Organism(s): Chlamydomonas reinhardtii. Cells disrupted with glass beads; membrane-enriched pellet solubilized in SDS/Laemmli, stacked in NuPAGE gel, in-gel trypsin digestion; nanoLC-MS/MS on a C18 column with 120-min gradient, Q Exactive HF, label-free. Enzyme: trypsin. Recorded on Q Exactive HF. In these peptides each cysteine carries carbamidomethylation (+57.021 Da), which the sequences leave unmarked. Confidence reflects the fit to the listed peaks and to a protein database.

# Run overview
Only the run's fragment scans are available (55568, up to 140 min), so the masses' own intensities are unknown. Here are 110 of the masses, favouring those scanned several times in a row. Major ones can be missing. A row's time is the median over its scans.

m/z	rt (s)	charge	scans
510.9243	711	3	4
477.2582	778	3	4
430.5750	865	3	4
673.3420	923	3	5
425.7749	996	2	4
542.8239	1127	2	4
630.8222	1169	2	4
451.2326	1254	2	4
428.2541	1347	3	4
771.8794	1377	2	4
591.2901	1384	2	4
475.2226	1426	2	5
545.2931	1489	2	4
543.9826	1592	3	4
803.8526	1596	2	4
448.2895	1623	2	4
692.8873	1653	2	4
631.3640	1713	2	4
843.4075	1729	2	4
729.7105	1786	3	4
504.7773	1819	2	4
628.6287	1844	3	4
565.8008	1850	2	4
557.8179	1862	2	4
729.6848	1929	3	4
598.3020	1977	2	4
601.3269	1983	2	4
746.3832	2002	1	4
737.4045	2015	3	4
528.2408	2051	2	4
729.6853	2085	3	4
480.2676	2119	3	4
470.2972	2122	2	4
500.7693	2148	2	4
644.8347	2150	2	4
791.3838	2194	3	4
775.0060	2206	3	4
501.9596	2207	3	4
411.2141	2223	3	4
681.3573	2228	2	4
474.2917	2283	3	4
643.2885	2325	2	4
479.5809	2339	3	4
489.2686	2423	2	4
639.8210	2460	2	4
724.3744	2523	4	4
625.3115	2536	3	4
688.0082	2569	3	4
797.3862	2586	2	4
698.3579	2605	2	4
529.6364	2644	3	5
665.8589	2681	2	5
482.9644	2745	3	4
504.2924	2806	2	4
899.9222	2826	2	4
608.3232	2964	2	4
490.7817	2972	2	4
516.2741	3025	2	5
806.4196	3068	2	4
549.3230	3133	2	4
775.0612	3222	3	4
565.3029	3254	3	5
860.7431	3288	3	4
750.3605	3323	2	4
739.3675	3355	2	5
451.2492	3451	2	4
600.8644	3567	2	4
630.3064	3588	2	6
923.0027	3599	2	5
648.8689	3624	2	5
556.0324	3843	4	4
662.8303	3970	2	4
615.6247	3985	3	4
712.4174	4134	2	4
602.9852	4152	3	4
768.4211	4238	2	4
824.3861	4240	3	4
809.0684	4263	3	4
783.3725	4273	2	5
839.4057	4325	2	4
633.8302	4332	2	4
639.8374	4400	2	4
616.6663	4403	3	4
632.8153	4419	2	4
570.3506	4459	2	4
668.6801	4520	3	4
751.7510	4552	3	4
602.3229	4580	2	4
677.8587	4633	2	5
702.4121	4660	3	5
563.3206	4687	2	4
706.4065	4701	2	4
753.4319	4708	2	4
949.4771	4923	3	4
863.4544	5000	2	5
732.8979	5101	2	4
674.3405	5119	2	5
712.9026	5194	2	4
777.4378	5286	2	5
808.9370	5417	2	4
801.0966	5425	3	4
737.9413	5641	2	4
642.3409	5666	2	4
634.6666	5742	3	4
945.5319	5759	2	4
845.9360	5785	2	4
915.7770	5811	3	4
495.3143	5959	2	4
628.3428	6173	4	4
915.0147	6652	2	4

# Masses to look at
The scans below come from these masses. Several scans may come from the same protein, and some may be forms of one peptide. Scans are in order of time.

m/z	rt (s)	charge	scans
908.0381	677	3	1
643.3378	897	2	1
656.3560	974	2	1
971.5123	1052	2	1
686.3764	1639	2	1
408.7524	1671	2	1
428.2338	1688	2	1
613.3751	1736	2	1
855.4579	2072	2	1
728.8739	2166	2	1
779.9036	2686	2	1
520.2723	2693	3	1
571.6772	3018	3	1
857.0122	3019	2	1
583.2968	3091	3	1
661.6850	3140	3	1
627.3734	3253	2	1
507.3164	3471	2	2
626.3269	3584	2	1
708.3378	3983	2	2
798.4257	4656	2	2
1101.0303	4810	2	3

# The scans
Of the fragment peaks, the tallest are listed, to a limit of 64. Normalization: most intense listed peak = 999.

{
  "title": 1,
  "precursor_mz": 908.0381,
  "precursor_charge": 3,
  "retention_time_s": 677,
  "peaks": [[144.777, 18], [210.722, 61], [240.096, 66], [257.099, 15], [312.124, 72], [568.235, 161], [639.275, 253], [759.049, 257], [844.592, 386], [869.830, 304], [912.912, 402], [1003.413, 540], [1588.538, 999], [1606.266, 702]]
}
Candidates, best first:
1. (pyro)-QAEQQASSTAGSSASESESEEGDSHSR 60%
Peak identities: {"y9": 1003.413, "b6": 639.275, "b5": 568.235, "b3": 312.124}

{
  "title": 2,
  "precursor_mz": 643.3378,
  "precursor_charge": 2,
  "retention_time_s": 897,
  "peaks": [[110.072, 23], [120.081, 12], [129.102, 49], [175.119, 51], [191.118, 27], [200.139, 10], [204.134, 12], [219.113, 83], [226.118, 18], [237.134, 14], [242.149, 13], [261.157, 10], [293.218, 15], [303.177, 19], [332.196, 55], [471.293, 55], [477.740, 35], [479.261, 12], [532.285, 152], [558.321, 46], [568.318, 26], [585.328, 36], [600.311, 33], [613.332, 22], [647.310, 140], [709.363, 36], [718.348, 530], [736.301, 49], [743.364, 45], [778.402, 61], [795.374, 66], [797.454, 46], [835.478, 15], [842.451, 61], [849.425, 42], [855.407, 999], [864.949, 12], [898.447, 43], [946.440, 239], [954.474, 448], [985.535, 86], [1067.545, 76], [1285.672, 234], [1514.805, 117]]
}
Candidates, best first:
1. AFIVHADNVGSR 99%
Peak identities: {"y8": 855.407, "y7": 718.348, "y9": 954.474, "prec": 1285.672, "y5": 532.285, "y6": 647.310, "b2": 219.113, "b3": 332.196, "y1": 175.119, "y9++": 477.740, "a2": 191.118, "b5": 568.318, "immonium H": 110.072, "internal VH": 237.134, "immonium F": 120.081, "internal FI": 261.157}

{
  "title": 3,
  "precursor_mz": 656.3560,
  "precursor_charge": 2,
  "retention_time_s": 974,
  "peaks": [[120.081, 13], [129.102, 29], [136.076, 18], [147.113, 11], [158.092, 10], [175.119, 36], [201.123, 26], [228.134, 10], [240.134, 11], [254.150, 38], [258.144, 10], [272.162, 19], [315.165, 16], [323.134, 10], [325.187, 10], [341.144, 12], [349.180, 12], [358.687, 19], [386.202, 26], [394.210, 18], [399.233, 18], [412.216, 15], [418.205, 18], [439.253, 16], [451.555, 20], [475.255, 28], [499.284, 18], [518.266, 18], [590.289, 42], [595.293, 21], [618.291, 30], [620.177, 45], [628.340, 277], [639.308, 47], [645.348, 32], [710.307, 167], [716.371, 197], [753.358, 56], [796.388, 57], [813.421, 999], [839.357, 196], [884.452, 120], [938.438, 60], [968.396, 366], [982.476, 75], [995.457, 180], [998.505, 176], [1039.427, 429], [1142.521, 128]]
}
Candidates, best first:
1. ISLNAPPTGASQR 99%
Peak identities: {"y8": 813.421, "y7": 716.371, "y10": 998.505, "y9": 884.452, "y8-NH3": 796.388, "y1": 175.119, "b2": 201.123, "internal SLNA": 386.202, "y7++": 358.687, "b5": 499.284, "y5": 518.266, "internal SLN": 315.165, "y1-NH3": 158.092}

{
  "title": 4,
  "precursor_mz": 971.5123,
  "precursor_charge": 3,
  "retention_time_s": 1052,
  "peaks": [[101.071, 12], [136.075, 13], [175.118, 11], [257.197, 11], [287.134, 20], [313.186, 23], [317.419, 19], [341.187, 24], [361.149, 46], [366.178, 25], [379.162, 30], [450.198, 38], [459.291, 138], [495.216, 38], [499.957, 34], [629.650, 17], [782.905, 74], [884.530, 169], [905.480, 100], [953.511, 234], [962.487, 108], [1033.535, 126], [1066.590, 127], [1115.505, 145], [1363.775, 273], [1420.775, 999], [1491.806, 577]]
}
Candidates, best first: no peptide assigned
Several fragments fit a peptide of similar m/z: YSQAAGPSLIHEVEPSKK [z=2] - b3 379.162, b4 450.198, y4 459.291, y8 953.511, y9 1066.590, y13 1420.775

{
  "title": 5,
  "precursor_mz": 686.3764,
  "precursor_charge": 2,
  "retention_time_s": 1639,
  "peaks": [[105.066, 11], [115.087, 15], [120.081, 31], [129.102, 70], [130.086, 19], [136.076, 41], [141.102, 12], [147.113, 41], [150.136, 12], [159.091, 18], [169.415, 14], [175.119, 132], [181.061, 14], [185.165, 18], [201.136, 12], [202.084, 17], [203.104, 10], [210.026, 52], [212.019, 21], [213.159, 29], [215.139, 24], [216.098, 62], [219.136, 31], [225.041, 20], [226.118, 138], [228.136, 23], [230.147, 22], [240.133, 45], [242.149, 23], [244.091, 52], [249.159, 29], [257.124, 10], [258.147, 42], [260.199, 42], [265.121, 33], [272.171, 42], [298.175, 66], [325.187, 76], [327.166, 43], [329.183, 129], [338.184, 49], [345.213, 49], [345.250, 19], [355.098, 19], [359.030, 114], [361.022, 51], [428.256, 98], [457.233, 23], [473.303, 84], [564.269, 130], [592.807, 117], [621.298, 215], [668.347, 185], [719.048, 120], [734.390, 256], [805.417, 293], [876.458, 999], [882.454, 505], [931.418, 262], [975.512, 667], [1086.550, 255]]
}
Candidates, best first:
1. VAPQVAALGPEYR with an M+1 precursor 99%
Peak identities: {"y8": 876.458, "y9": 975.512, "y7": 805.417, "y6": 734.390, "y10-NH3": 1086.550, "y5": 621.298, "internal PQ": 226.118, "y1": 175.119, "y4": 564.269, "internal PQV": 325.187, "y2": 338.184, "immonium Y": 136.076, "internal VAA": 242.149, "internal QV": 228.136}

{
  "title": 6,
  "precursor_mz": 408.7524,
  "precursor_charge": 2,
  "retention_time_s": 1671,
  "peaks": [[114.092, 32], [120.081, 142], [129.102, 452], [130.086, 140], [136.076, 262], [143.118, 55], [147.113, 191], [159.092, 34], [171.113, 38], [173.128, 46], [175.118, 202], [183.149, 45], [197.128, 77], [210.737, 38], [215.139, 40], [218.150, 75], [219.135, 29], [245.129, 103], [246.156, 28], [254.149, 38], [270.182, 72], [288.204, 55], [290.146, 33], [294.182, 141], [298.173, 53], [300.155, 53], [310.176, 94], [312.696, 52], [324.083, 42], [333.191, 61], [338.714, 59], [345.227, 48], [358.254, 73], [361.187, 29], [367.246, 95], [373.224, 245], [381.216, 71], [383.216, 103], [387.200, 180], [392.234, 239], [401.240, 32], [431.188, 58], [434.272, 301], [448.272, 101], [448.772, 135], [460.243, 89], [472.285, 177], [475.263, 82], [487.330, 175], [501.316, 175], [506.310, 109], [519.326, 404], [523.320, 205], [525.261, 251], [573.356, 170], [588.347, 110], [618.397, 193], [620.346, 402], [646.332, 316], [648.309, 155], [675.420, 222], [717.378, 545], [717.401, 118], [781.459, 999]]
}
Candidates, best first:
1. (fo)-LGVKPFK 90%
Peak identities: {"y1-H2O": 129.102, "y4": 519.326, "y3-H2O": 373.224, "y6": 675.420, "b5": 523.320, "y5": 618.397, "y1": 147.113, "y4-H2O": 501.316, "immonium F": 120.081, "y2": 294.182, "y1-NH3": 130.086, "a3": 270.182, "b3": 298.173, "a2": 171.113, "a1": 114.092}

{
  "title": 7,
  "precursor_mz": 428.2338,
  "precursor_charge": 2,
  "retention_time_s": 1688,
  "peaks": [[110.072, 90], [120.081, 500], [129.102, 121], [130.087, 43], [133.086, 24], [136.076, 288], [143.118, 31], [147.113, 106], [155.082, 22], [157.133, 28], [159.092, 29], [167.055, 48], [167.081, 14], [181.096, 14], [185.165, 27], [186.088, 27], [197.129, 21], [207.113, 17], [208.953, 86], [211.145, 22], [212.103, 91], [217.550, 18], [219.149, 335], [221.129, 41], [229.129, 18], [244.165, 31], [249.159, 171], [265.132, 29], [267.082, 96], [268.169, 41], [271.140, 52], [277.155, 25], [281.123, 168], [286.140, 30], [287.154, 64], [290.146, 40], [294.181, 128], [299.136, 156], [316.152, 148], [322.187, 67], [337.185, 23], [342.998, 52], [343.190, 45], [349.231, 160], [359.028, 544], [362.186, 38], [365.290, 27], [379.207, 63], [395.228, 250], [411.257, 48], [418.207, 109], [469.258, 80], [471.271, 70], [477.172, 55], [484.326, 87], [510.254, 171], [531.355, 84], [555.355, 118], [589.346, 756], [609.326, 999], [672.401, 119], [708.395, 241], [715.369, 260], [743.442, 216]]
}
Candidates, best first:
1. FVVDTFK 99%
Peak identities: {"y5": 609.326, "immonium F": 120.081, "a2": 219.149, "y3": 395.228, "y6": 708.395, "y4": 510.254, "internal VDT": 316.152, "y2": 294.181, "y1-H2O": 129.102, "y1": 147.113, "y1-NH3": 130.087, "y2-NH3": 277.155}

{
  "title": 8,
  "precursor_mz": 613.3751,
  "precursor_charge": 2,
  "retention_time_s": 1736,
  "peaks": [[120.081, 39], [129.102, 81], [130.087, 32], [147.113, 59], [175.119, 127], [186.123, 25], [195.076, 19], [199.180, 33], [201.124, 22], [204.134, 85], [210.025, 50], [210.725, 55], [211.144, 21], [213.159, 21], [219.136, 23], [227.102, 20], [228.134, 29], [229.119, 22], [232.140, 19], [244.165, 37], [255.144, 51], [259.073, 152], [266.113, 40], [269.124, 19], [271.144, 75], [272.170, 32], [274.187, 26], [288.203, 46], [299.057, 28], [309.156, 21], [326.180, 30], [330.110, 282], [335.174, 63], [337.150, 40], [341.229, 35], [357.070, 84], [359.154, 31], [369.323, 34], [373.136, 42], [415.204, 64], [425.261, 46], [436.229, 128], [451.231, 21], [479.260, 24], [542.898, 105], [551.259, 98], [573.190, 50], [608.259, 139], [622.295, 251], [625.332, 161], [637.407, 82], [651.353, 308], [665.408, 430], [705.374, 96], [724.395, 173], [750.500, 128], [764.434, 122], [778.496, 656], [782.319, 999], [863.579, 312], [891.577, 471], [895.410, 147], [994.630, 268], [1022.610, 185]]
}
Candidates, best first:
1. ALRPGAVILMGK 99%
Peak identities: {"b8": 778.496, "b9": 891.577, "b7": 665.408, "a9": 863.579, "b10": 1022.610, "a8": 750.500, "y2": 204.134, "y1-H2O": 129.102, "y3": 335.174, "y1": 147.113, "b3": 341.229, "y1-NH3": 130.087, "internal GAV": 228.134, "y2-H2O": 186.123}

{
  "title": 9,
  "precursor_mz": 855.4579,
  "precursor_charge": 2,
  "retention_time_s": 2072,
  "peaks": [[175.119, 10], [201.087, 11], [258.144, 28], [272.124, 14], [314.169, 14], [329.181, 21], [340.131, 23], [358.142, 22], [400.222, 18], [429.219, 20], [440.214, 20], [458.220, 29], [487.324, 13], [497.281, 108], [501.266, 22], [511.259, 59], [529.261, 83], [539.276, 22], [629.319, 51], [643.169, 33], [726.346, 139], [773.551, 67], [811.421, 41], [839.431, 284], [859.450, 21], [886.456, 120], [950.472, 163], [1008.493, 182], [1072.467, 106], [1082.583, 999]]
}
Candidates, best first:
1. SGLAEAVPVGGSQAELPK 90%
Peak identities: {"y11": 1082.583, "y9": 886.456, "b6": 529.261, "b5": 458.220, "b3": 258.144, "a6": 501.266, "b4": 329.181, "b5-H2O": 440.214, "internal LAE": 314.169, "internal AEA": 272.124, "internal AE": 201.087}

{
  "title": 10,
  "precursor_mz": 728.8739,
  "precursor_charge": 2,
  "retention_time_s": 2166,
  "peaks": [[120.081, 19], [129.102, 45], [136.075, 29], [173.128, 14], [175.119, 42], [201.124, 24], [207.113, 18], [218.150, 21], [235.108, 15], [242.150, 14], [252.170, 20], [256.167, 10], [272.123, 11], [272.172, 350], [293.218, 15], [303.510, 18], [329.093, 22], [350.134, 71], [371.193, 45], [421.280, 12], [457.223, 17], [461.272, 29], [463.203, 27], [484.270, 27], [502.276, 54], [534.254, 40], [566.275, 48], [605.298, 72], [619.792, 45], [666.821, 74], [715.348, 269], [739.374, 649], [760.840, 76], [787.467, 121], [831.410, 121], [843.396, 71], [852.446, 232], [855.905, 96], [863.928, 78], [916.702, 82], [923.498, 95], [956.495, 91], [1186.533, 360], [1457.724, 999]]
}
Candidates, best first:
1. YADLAALPAPSDPR 99%
Peak identities: {"y7": 739.374, "y2": 272.172, "y9": 923.498, "b6": 605.298, "b3": 350.134, "internal ADLA": 371.193, "y1": 175.119, "b5": 534.254, "immonium Y": 136.075, "a2": 207.113, "b2": 235.108, "internal LAA": 256.167}

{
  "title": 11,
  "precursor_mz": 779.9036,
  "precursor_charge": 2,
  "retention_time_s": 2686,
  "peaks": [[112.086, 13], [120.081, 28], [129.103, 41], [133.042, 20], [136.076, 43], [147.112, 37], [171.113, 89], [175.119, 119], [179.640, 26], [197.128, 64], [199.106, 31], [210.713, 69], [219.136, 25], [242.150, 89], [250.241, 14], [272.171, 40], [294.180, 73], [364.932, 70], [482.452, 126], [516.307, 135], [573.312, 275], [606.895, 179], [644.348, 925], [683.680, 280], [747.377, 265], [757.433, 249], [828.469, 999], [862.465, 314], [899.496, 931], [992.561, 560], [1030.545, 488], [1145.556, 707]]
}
Candidates, best first:
1. GLAATDMAALAAQQAR 99%
Peak identities: {"y8": 828.469, "y6": 644.348, "y10": 1030.545, "y5": 573.312, "y7": 757.433, "y1": 175.119, "b2": 171.113, "b3": 242.150, "immonium R-NH3": 112.086}

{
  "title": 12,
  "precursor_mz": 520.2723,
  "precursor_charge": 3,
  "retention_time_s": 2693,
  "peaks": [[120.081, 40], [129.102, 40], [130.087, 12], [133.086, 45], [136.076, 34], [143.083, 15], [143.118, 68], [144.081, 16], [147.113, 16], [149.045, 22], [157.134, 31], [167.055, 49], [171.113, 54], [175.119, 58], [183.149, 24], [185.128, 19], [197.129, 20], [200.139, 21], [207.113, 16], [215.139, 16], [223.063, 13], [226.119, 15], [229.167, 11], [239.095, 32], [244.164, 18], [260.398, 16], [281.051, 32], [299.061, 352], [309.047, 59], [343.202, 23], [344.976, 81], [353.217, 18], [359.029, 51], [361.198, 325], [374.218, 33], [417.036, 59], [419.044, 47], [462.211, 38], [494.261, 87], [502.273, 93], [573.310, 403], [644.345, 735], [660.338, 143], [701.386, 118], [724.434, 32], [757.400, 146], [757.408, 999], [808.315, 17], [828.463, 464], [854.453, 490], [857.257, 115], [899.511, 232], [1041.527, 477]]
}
Same neutral mass as scan 11, at another charge and at about the same time. The peaks in common include that scan's b2, y1, y5, y6 and y8.
Candidates, best first:
1. GLAATDMAALAAQQAR 99%
Peak identities: {"y6": 644.345, "y8": 828.463, "y5": 573.310, "y9": 899.511, "y4": 502.273, "a2": 143.118, "y1": 175.119, "b2": 171.113, "y3": 374.218}

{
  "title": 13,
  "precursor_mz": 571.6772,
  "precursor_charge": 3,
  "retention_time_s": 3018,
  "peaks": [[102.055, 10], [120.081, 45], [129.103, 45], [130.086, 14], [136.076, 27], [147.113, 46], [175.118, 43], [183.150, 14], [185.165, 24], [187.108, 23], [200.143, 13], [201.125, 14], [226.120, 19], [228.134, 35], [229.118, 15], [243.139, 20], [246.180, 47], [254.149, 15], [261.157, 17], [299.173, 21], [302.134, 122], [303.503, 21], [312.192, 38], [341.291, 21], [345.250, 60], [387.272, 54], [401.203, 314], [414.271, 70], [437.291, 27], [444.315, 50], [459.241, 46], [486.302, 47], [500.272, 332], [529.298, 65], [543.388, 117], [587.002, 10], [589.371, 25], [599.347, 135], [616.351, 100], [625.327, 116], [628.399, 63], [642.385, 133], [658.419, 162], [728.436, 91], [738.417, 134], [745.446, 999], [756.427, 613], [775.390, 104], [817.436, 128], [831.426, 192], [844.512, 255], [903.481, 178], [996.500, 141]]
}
Candidates, best first:
1. INKGTIEIVSDVVVVK 99%
Peak identities: {"y7": 745.446, "b7": 756.427, "internal GTIE": 401.203, "y8": 844.512, "y6": 658.419, "b7-H2O": 738.417, "y12-NH3++": 642.385, "internal VSD": 302.134, "y5": 543.388, "y3": 345.250, "y4": 444.315, "y2": 246.180, "y1": 147.113, "y1-H2O": 129.103, "b2": 228.134, "internal VS": 187.108, "y1-NH3": 130.086, "a2": 200.143, "immonium E": 102.055}

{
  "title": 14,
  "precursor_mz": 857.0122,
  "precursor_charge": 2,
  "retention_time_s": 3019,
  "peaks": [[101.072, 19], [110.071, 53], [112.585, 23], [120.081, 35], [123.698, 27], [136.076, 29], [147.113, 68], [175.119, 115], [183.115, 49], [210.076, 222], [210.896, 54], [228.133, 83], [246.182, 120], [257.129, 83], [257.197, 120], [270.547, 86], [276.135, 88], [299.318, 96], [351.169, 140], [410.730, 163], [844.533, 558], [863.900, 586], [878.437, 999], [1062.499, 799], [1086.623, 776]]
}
Same neutral mass as scan 13, at another charge and at about the same time. Shared peaks include scan 13's b2, y1 and y2.
Candidates, best first:
1. INKGTIEIVSDVVVVK 90%
Peak identities: {"y10": 1086.623, "y2": 246.182, "b2": 228.133, "y1": 147.113}

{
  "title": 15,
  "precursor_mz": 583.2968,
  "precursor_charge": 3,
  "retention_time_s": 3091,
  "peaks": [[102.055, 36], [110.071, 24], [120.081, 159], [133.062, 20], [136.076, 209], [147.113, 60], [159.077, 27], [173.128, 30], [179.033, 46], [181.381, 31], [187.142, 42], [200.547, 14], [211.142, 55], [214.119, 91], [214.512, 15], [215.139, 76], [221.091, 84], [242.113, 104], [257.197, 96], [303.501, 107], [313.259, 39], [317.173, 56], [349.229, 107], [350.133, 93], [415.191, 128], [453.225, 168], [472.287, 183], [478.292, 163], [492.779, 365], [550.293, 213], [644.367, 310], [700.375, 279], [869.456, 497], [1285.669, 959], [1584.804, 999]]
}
Candidates, best first:
1. YGELWDLQDRPSLR 99%
Peak identities: {"y13": 1584.804, "y10": 1285.669, "y8++": 492.779, "y9++": 550.293, "immonium Y": 136.076, "y4": 472.287, "b3": 350.133, "b2": 221.091, "immonium E": 102.055}

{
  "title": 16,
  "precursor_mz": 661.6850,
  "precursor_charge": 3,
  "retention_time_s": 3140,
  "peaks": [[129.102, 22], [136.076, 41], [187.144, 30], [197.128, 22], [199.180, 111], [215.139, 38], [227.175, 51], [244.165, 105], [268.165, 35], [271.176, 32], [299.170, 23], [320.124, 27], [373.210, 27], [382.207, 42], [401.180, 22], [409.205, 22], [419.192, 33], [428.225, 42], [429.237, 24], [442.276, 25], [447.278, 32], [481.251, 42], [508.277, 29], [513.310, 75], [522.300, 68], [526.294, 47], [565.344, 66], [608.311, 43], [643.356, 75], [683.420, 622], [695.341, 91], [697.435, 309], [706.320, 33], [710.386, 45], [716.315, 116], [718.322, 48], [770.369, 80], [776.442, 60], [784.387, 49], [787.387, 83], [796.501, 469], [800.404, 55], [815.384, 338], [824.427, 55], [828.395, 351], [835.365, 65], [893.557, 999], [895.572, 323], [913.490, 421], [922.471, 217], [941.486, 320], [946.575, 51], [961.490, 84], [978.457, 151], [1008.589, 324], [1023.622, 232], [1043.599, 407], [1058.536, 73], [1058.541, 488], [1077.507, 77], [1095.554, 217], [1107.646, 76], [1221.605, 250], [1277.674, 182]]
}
Candidates, best first:
1. ILYSSVVYPHNYGFVPK 90%
Peak identities: {"y9": 1058.541, "y10": 1221.605, "a2": 199.180, "y2": 244.165, "y8": 961.490, "y7": 824.427, "b2": 227.175, "y6": 710.386, "y8++": 481.251, "immonium Y": 136.076, "y1-H2O": 129.102}
Another precursor seems to contribute: AGGLQVLPAVIQR [z=2] - b4 299.170, b6 526.294, y6 683.420, y7 796.501, y8 895.572

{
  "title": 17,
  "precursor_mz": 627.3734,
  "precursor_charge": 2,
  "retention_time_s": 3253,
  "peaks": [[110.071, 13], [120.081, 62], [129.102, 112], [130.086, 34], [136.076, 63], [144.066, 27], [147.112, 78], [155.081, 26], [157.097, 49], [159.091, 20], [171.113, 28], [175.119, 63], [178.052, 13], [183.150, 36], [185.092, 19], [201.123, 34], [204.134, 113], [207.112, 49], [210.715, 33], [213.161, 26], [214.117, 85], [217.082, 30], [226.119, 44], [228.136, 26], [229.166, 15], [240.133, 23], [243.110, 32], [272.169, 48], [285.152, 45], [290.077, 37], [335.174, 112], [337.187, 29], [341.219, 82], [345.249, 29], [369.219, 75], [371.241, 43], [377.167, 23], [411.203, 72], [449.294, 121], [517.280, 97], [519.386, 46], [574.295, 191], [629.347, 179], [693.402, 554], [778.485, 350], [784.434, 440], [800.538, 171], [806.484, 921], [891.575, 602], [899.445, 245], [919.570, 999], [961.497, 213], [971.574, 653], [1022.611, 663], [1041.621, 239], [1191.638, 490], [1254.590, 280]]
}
Against scan 8, the neutral mass is about 28.00 Da heavier. Recurring here: that scan's y1, y2 and y3. Moved by the same mass: scan 8's b7 to 693.402, b8 to 806.484, b9 to 919.570.
Candidates, best first:
1. (fo)-ALRPGAVILMGK 55%
Peak identities: {"b9": 919.570, "b8": 806.484, "a9": 891.575, "b7": 693.402, "y10": 1041.621, "y2": 204.134, "y1-H2O": 129.102, "y3": 335.174, "internal GAVI": 341.219, "y1": 147.112, "internal PGA": 226.119, "y1-NH3": 130.086, "internal GAV": 228.136}

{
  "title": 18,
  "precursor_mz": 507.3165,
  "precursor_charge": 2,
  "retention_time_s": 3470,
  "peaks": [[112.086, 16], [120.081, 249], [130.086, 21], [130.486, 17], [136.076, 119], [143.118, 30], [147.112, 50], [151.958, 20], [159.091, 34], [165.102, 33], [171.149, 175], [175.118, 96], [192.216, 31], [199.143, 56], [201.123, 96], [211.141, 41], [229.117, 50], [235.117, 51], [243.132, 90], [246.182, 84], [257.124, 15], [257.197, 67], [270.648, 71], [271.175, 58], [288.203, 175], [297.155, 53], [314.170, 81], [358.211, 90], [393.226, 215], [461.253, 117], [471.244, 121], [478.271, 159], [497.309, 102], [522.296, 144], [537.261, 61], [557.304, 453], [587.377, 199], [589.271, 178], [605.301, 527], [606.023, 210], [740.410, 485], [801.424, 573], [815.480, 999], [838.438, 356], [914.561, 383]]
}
Candidates, best first:
1. VVDILEVVK 98%
Peak identities: {"y7": 815.480, "y8": 914.561, "y5": 587.377, "a2": 171.149, "internal DILE": 471.244, "y2": 246.182, "b3": 314.170, "b2": 199.143, "y1": 147.112, "y1-NH3": 130.086}
Another precursor seems to contribute: RLATDPFLPDAFR [z=3] - y1 175.118, y3 393.226, b5 557.304, y5 605.301, b7 801.424

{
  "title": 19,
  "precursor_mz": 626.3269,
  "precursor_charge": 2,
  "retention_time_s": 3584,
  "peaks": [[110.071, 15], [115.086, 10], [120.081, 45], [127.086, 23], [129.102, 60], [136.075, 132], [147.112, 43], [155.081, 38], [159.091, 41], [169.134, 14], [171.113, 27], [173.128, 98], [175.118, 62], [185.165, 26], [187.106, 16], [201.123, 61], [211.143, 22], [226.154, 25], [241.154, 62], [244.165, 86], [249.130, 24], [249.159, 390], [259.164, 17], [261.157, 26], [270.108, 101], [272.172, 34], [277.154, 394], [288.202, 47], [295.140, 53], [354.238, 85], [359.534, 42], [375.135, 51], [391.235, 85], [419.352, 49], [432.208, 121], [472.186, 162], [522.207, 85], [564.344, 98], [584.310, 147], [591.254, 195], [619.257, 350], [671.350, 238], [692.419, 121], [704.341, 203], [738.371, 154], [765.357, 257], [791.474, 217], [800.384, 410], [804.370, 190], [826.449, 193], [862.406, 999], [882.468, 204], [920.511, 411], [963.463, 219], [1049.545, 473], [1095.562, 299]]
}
Candidates, best first:
1. LYIPGDMAFPK 99%
Peak identities: {"y8": 862.406, "b2": 277.154, "a2": 249.159, "internal PGDMAF": 619.257, "y7": 765.357, "internal PGDMA": 472.186, "immonium Y": 136.075, "internal PGD": 270.108, "y2": 244.165, "y3": 391.235, "y1-H2O": 129.102, "internal GDMA": 375.135, "immonium F": 120.081, "y1": 147.112, "y2-H2O": 226.154}

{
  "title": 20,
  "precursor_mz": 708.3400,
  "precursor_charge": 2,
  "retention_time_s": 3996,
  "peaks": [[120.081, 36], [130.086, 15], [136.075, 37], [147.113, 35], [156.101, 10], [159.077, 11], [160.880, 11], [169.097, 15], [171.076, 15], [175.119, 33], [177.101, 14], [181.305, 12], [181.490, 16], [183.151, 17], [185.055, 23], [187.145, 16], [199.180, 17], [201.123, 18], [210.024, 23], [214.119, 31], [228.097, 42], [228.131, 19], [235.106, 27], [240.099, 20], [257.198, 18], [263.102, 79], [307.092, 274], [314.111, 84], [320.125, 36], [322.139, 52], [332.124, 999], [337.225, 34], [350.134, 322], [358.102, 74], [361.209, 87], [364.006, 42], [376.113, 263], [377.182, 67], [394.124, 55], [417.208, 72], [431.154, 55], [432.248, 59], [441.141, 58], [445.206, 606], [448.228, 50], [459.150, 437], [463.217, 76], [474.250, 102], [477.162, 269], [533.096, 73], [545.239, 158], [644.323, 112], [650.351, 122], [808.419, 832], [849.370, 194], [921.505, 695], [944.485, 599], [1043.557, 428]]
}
Candidates, best first: no peptide assigned

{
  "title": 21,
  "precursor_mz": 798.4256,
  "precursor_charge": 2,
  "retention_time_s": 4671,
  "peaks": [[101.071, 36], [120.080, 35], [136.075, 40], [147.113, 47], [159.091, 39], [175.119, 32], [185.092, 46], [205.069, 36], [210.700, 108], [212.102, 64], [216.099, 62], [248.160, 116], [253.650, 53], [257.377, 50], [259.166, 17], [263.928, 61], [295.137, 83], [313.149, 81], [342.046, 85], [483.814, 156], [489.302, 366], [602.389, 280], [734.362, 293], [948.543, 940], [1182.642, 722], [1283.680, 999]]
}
Candidates, best first:
1. PSQTSFFQALGIATK 99%
Peak identities: {"y12": 1283.680, "y9": 948.543, "y11": 1182.642, "y5": 489.302, "y6": 602.389, "y2": 248.160, "b3-H2O": 295.137, "b3": 313.149, "internal SQ": 216.099, "y1": 147.113, "b2": 185.092, "immonium Q": 101.071, "immonium F": 120.080}

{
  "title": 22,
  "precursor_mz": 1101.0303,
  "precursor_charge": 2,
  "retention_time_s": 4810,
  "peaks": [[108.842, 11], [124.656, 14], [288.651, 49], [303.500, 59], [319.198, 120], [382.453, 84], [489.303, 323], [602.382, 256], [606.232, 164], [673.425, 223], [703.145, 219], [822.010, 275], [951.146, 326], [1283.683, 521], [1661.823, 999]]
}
Candidates, best first:
1. AGGTGM(ox)DPSQTSFFQALGIATK 60%
Peak identities: {"y5": 489.303, "y6": 602.382, "y7": 673.425, "y3": 319.198}

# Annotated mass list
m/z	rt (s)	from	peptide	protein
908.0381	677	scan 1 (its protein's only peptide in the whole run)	(pyro)-QAEQQASSTAGSSASESESEEGDSHSR (uncertain)	tRNA (guanine(46)-N(7))-methyltransferase (A0A2K3DTW5), if the peptide is right (rests on one peptide)
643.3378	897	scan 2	AFIVHADNVGSR	60S acidic ribosomal protein P0 (A8J5Z0)
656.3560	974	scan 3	ISLNAPPTGASQR	Uncharacterized protein (A0A2K3DD56)
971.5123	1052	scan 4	unassigned	-
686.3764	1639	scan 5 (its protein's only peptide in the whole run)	VAPQVAALGPEYR with an M+1 precursor	Uncharacterized protein (A0A2K3D256) (rests on one peptide)
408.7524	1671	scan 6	(fo)-LGVKPFK	60S acidic ribosomal protein P0 (A8J5Z0)
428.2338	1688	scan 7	FVVDTFK	PDZ domain-containing protein (A8JB36)
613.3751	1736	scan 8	ALRPGAVILMGK	60S acidic ribosomal protein P0 (A8J5Z0)
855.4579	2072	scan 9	SGLAEAVPVGGSQAELPK	Uncharacterized protein (A0A2K3DD56)
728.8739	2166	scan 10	YADLAALPAPSDPR	Uncharacterized protein (A8JF62)
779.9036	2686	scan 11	GLAATDMAALAAQQAR	NAD(P)-binding domain-containing protein (A0A2K3D072)
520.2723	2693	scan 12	GLAATDMAALAAQQAR	NAD(P)-binding domain-containing protein (A0A2K3D072)
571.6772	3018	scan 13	INKGTIEIVSDVVVVK	60S acidic ribosomal protein P0 (A8J5Z0)
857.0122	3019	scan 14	INKGTIEIVSDVVVVK	60S acidic ribosomal protein P0 (A8J5Z0)
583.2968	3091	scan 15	YGELWDLQDRPSLR	PDZ domain-containing protein (A8JB36)
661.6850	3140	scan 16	ILYSSVVYPHNYGFVPK	ppa2
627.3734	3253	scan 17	(fo)-ALRPGAVILMGK (uncertain)	60S acidic ribosomal protein P0 (A8J5Z0), if the peptide is right
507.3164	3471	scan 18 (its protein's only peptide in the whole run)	VVDILEVVK	Uncharacterized protein (A0A2K3D256) (rests on one peptide)
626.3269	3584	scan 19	LYIPGDMAFPK	peptidylprolyl isomerase (A8IW09)
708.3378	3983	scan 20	unassigned	-
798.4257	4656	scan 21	PSQTSFFQALGIATK	60S acidic ribosomal protein P0 (A8J5Z0)
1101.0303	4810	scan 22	AGGTGM(ox)DPSQTSFFQALGIATK (uncertain)	60S acidic ribosomal protein P0 (A8J5Z0), if the peptide is right

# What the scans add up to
- Scans 2, 6, 8, 13, 14 and 21: 5 peptides of 60S acidic ribosomal protein P0 (CHLRE_12g520500v5, A8J5Z0). These scans cover residues 28-39, 47-58, 140-170 and 186-192 of its 320 residues. Scans 17 and 22 may belong here too.
- Scans 3 and 9: 2 peptides of Uncharacterized protein (CHLRE_09g396800v5, A0A2K3DD56). These scans cover residues 352-369 and 381-393 of its 416 residues.
- Scans 5 and 18: 2 peptides of Uncharacterized protein (CHLRE_12g490250v5, A0A2K3D256). These scans cover residues 124-132 and 564-576 of its 1385 residues.
- Scans 7 and 15: 2 peptides of PDZ domain-containing protein (CHLRE_16g668600v5, A8JB36). These scans cover residues 127-147 of its 322 residues.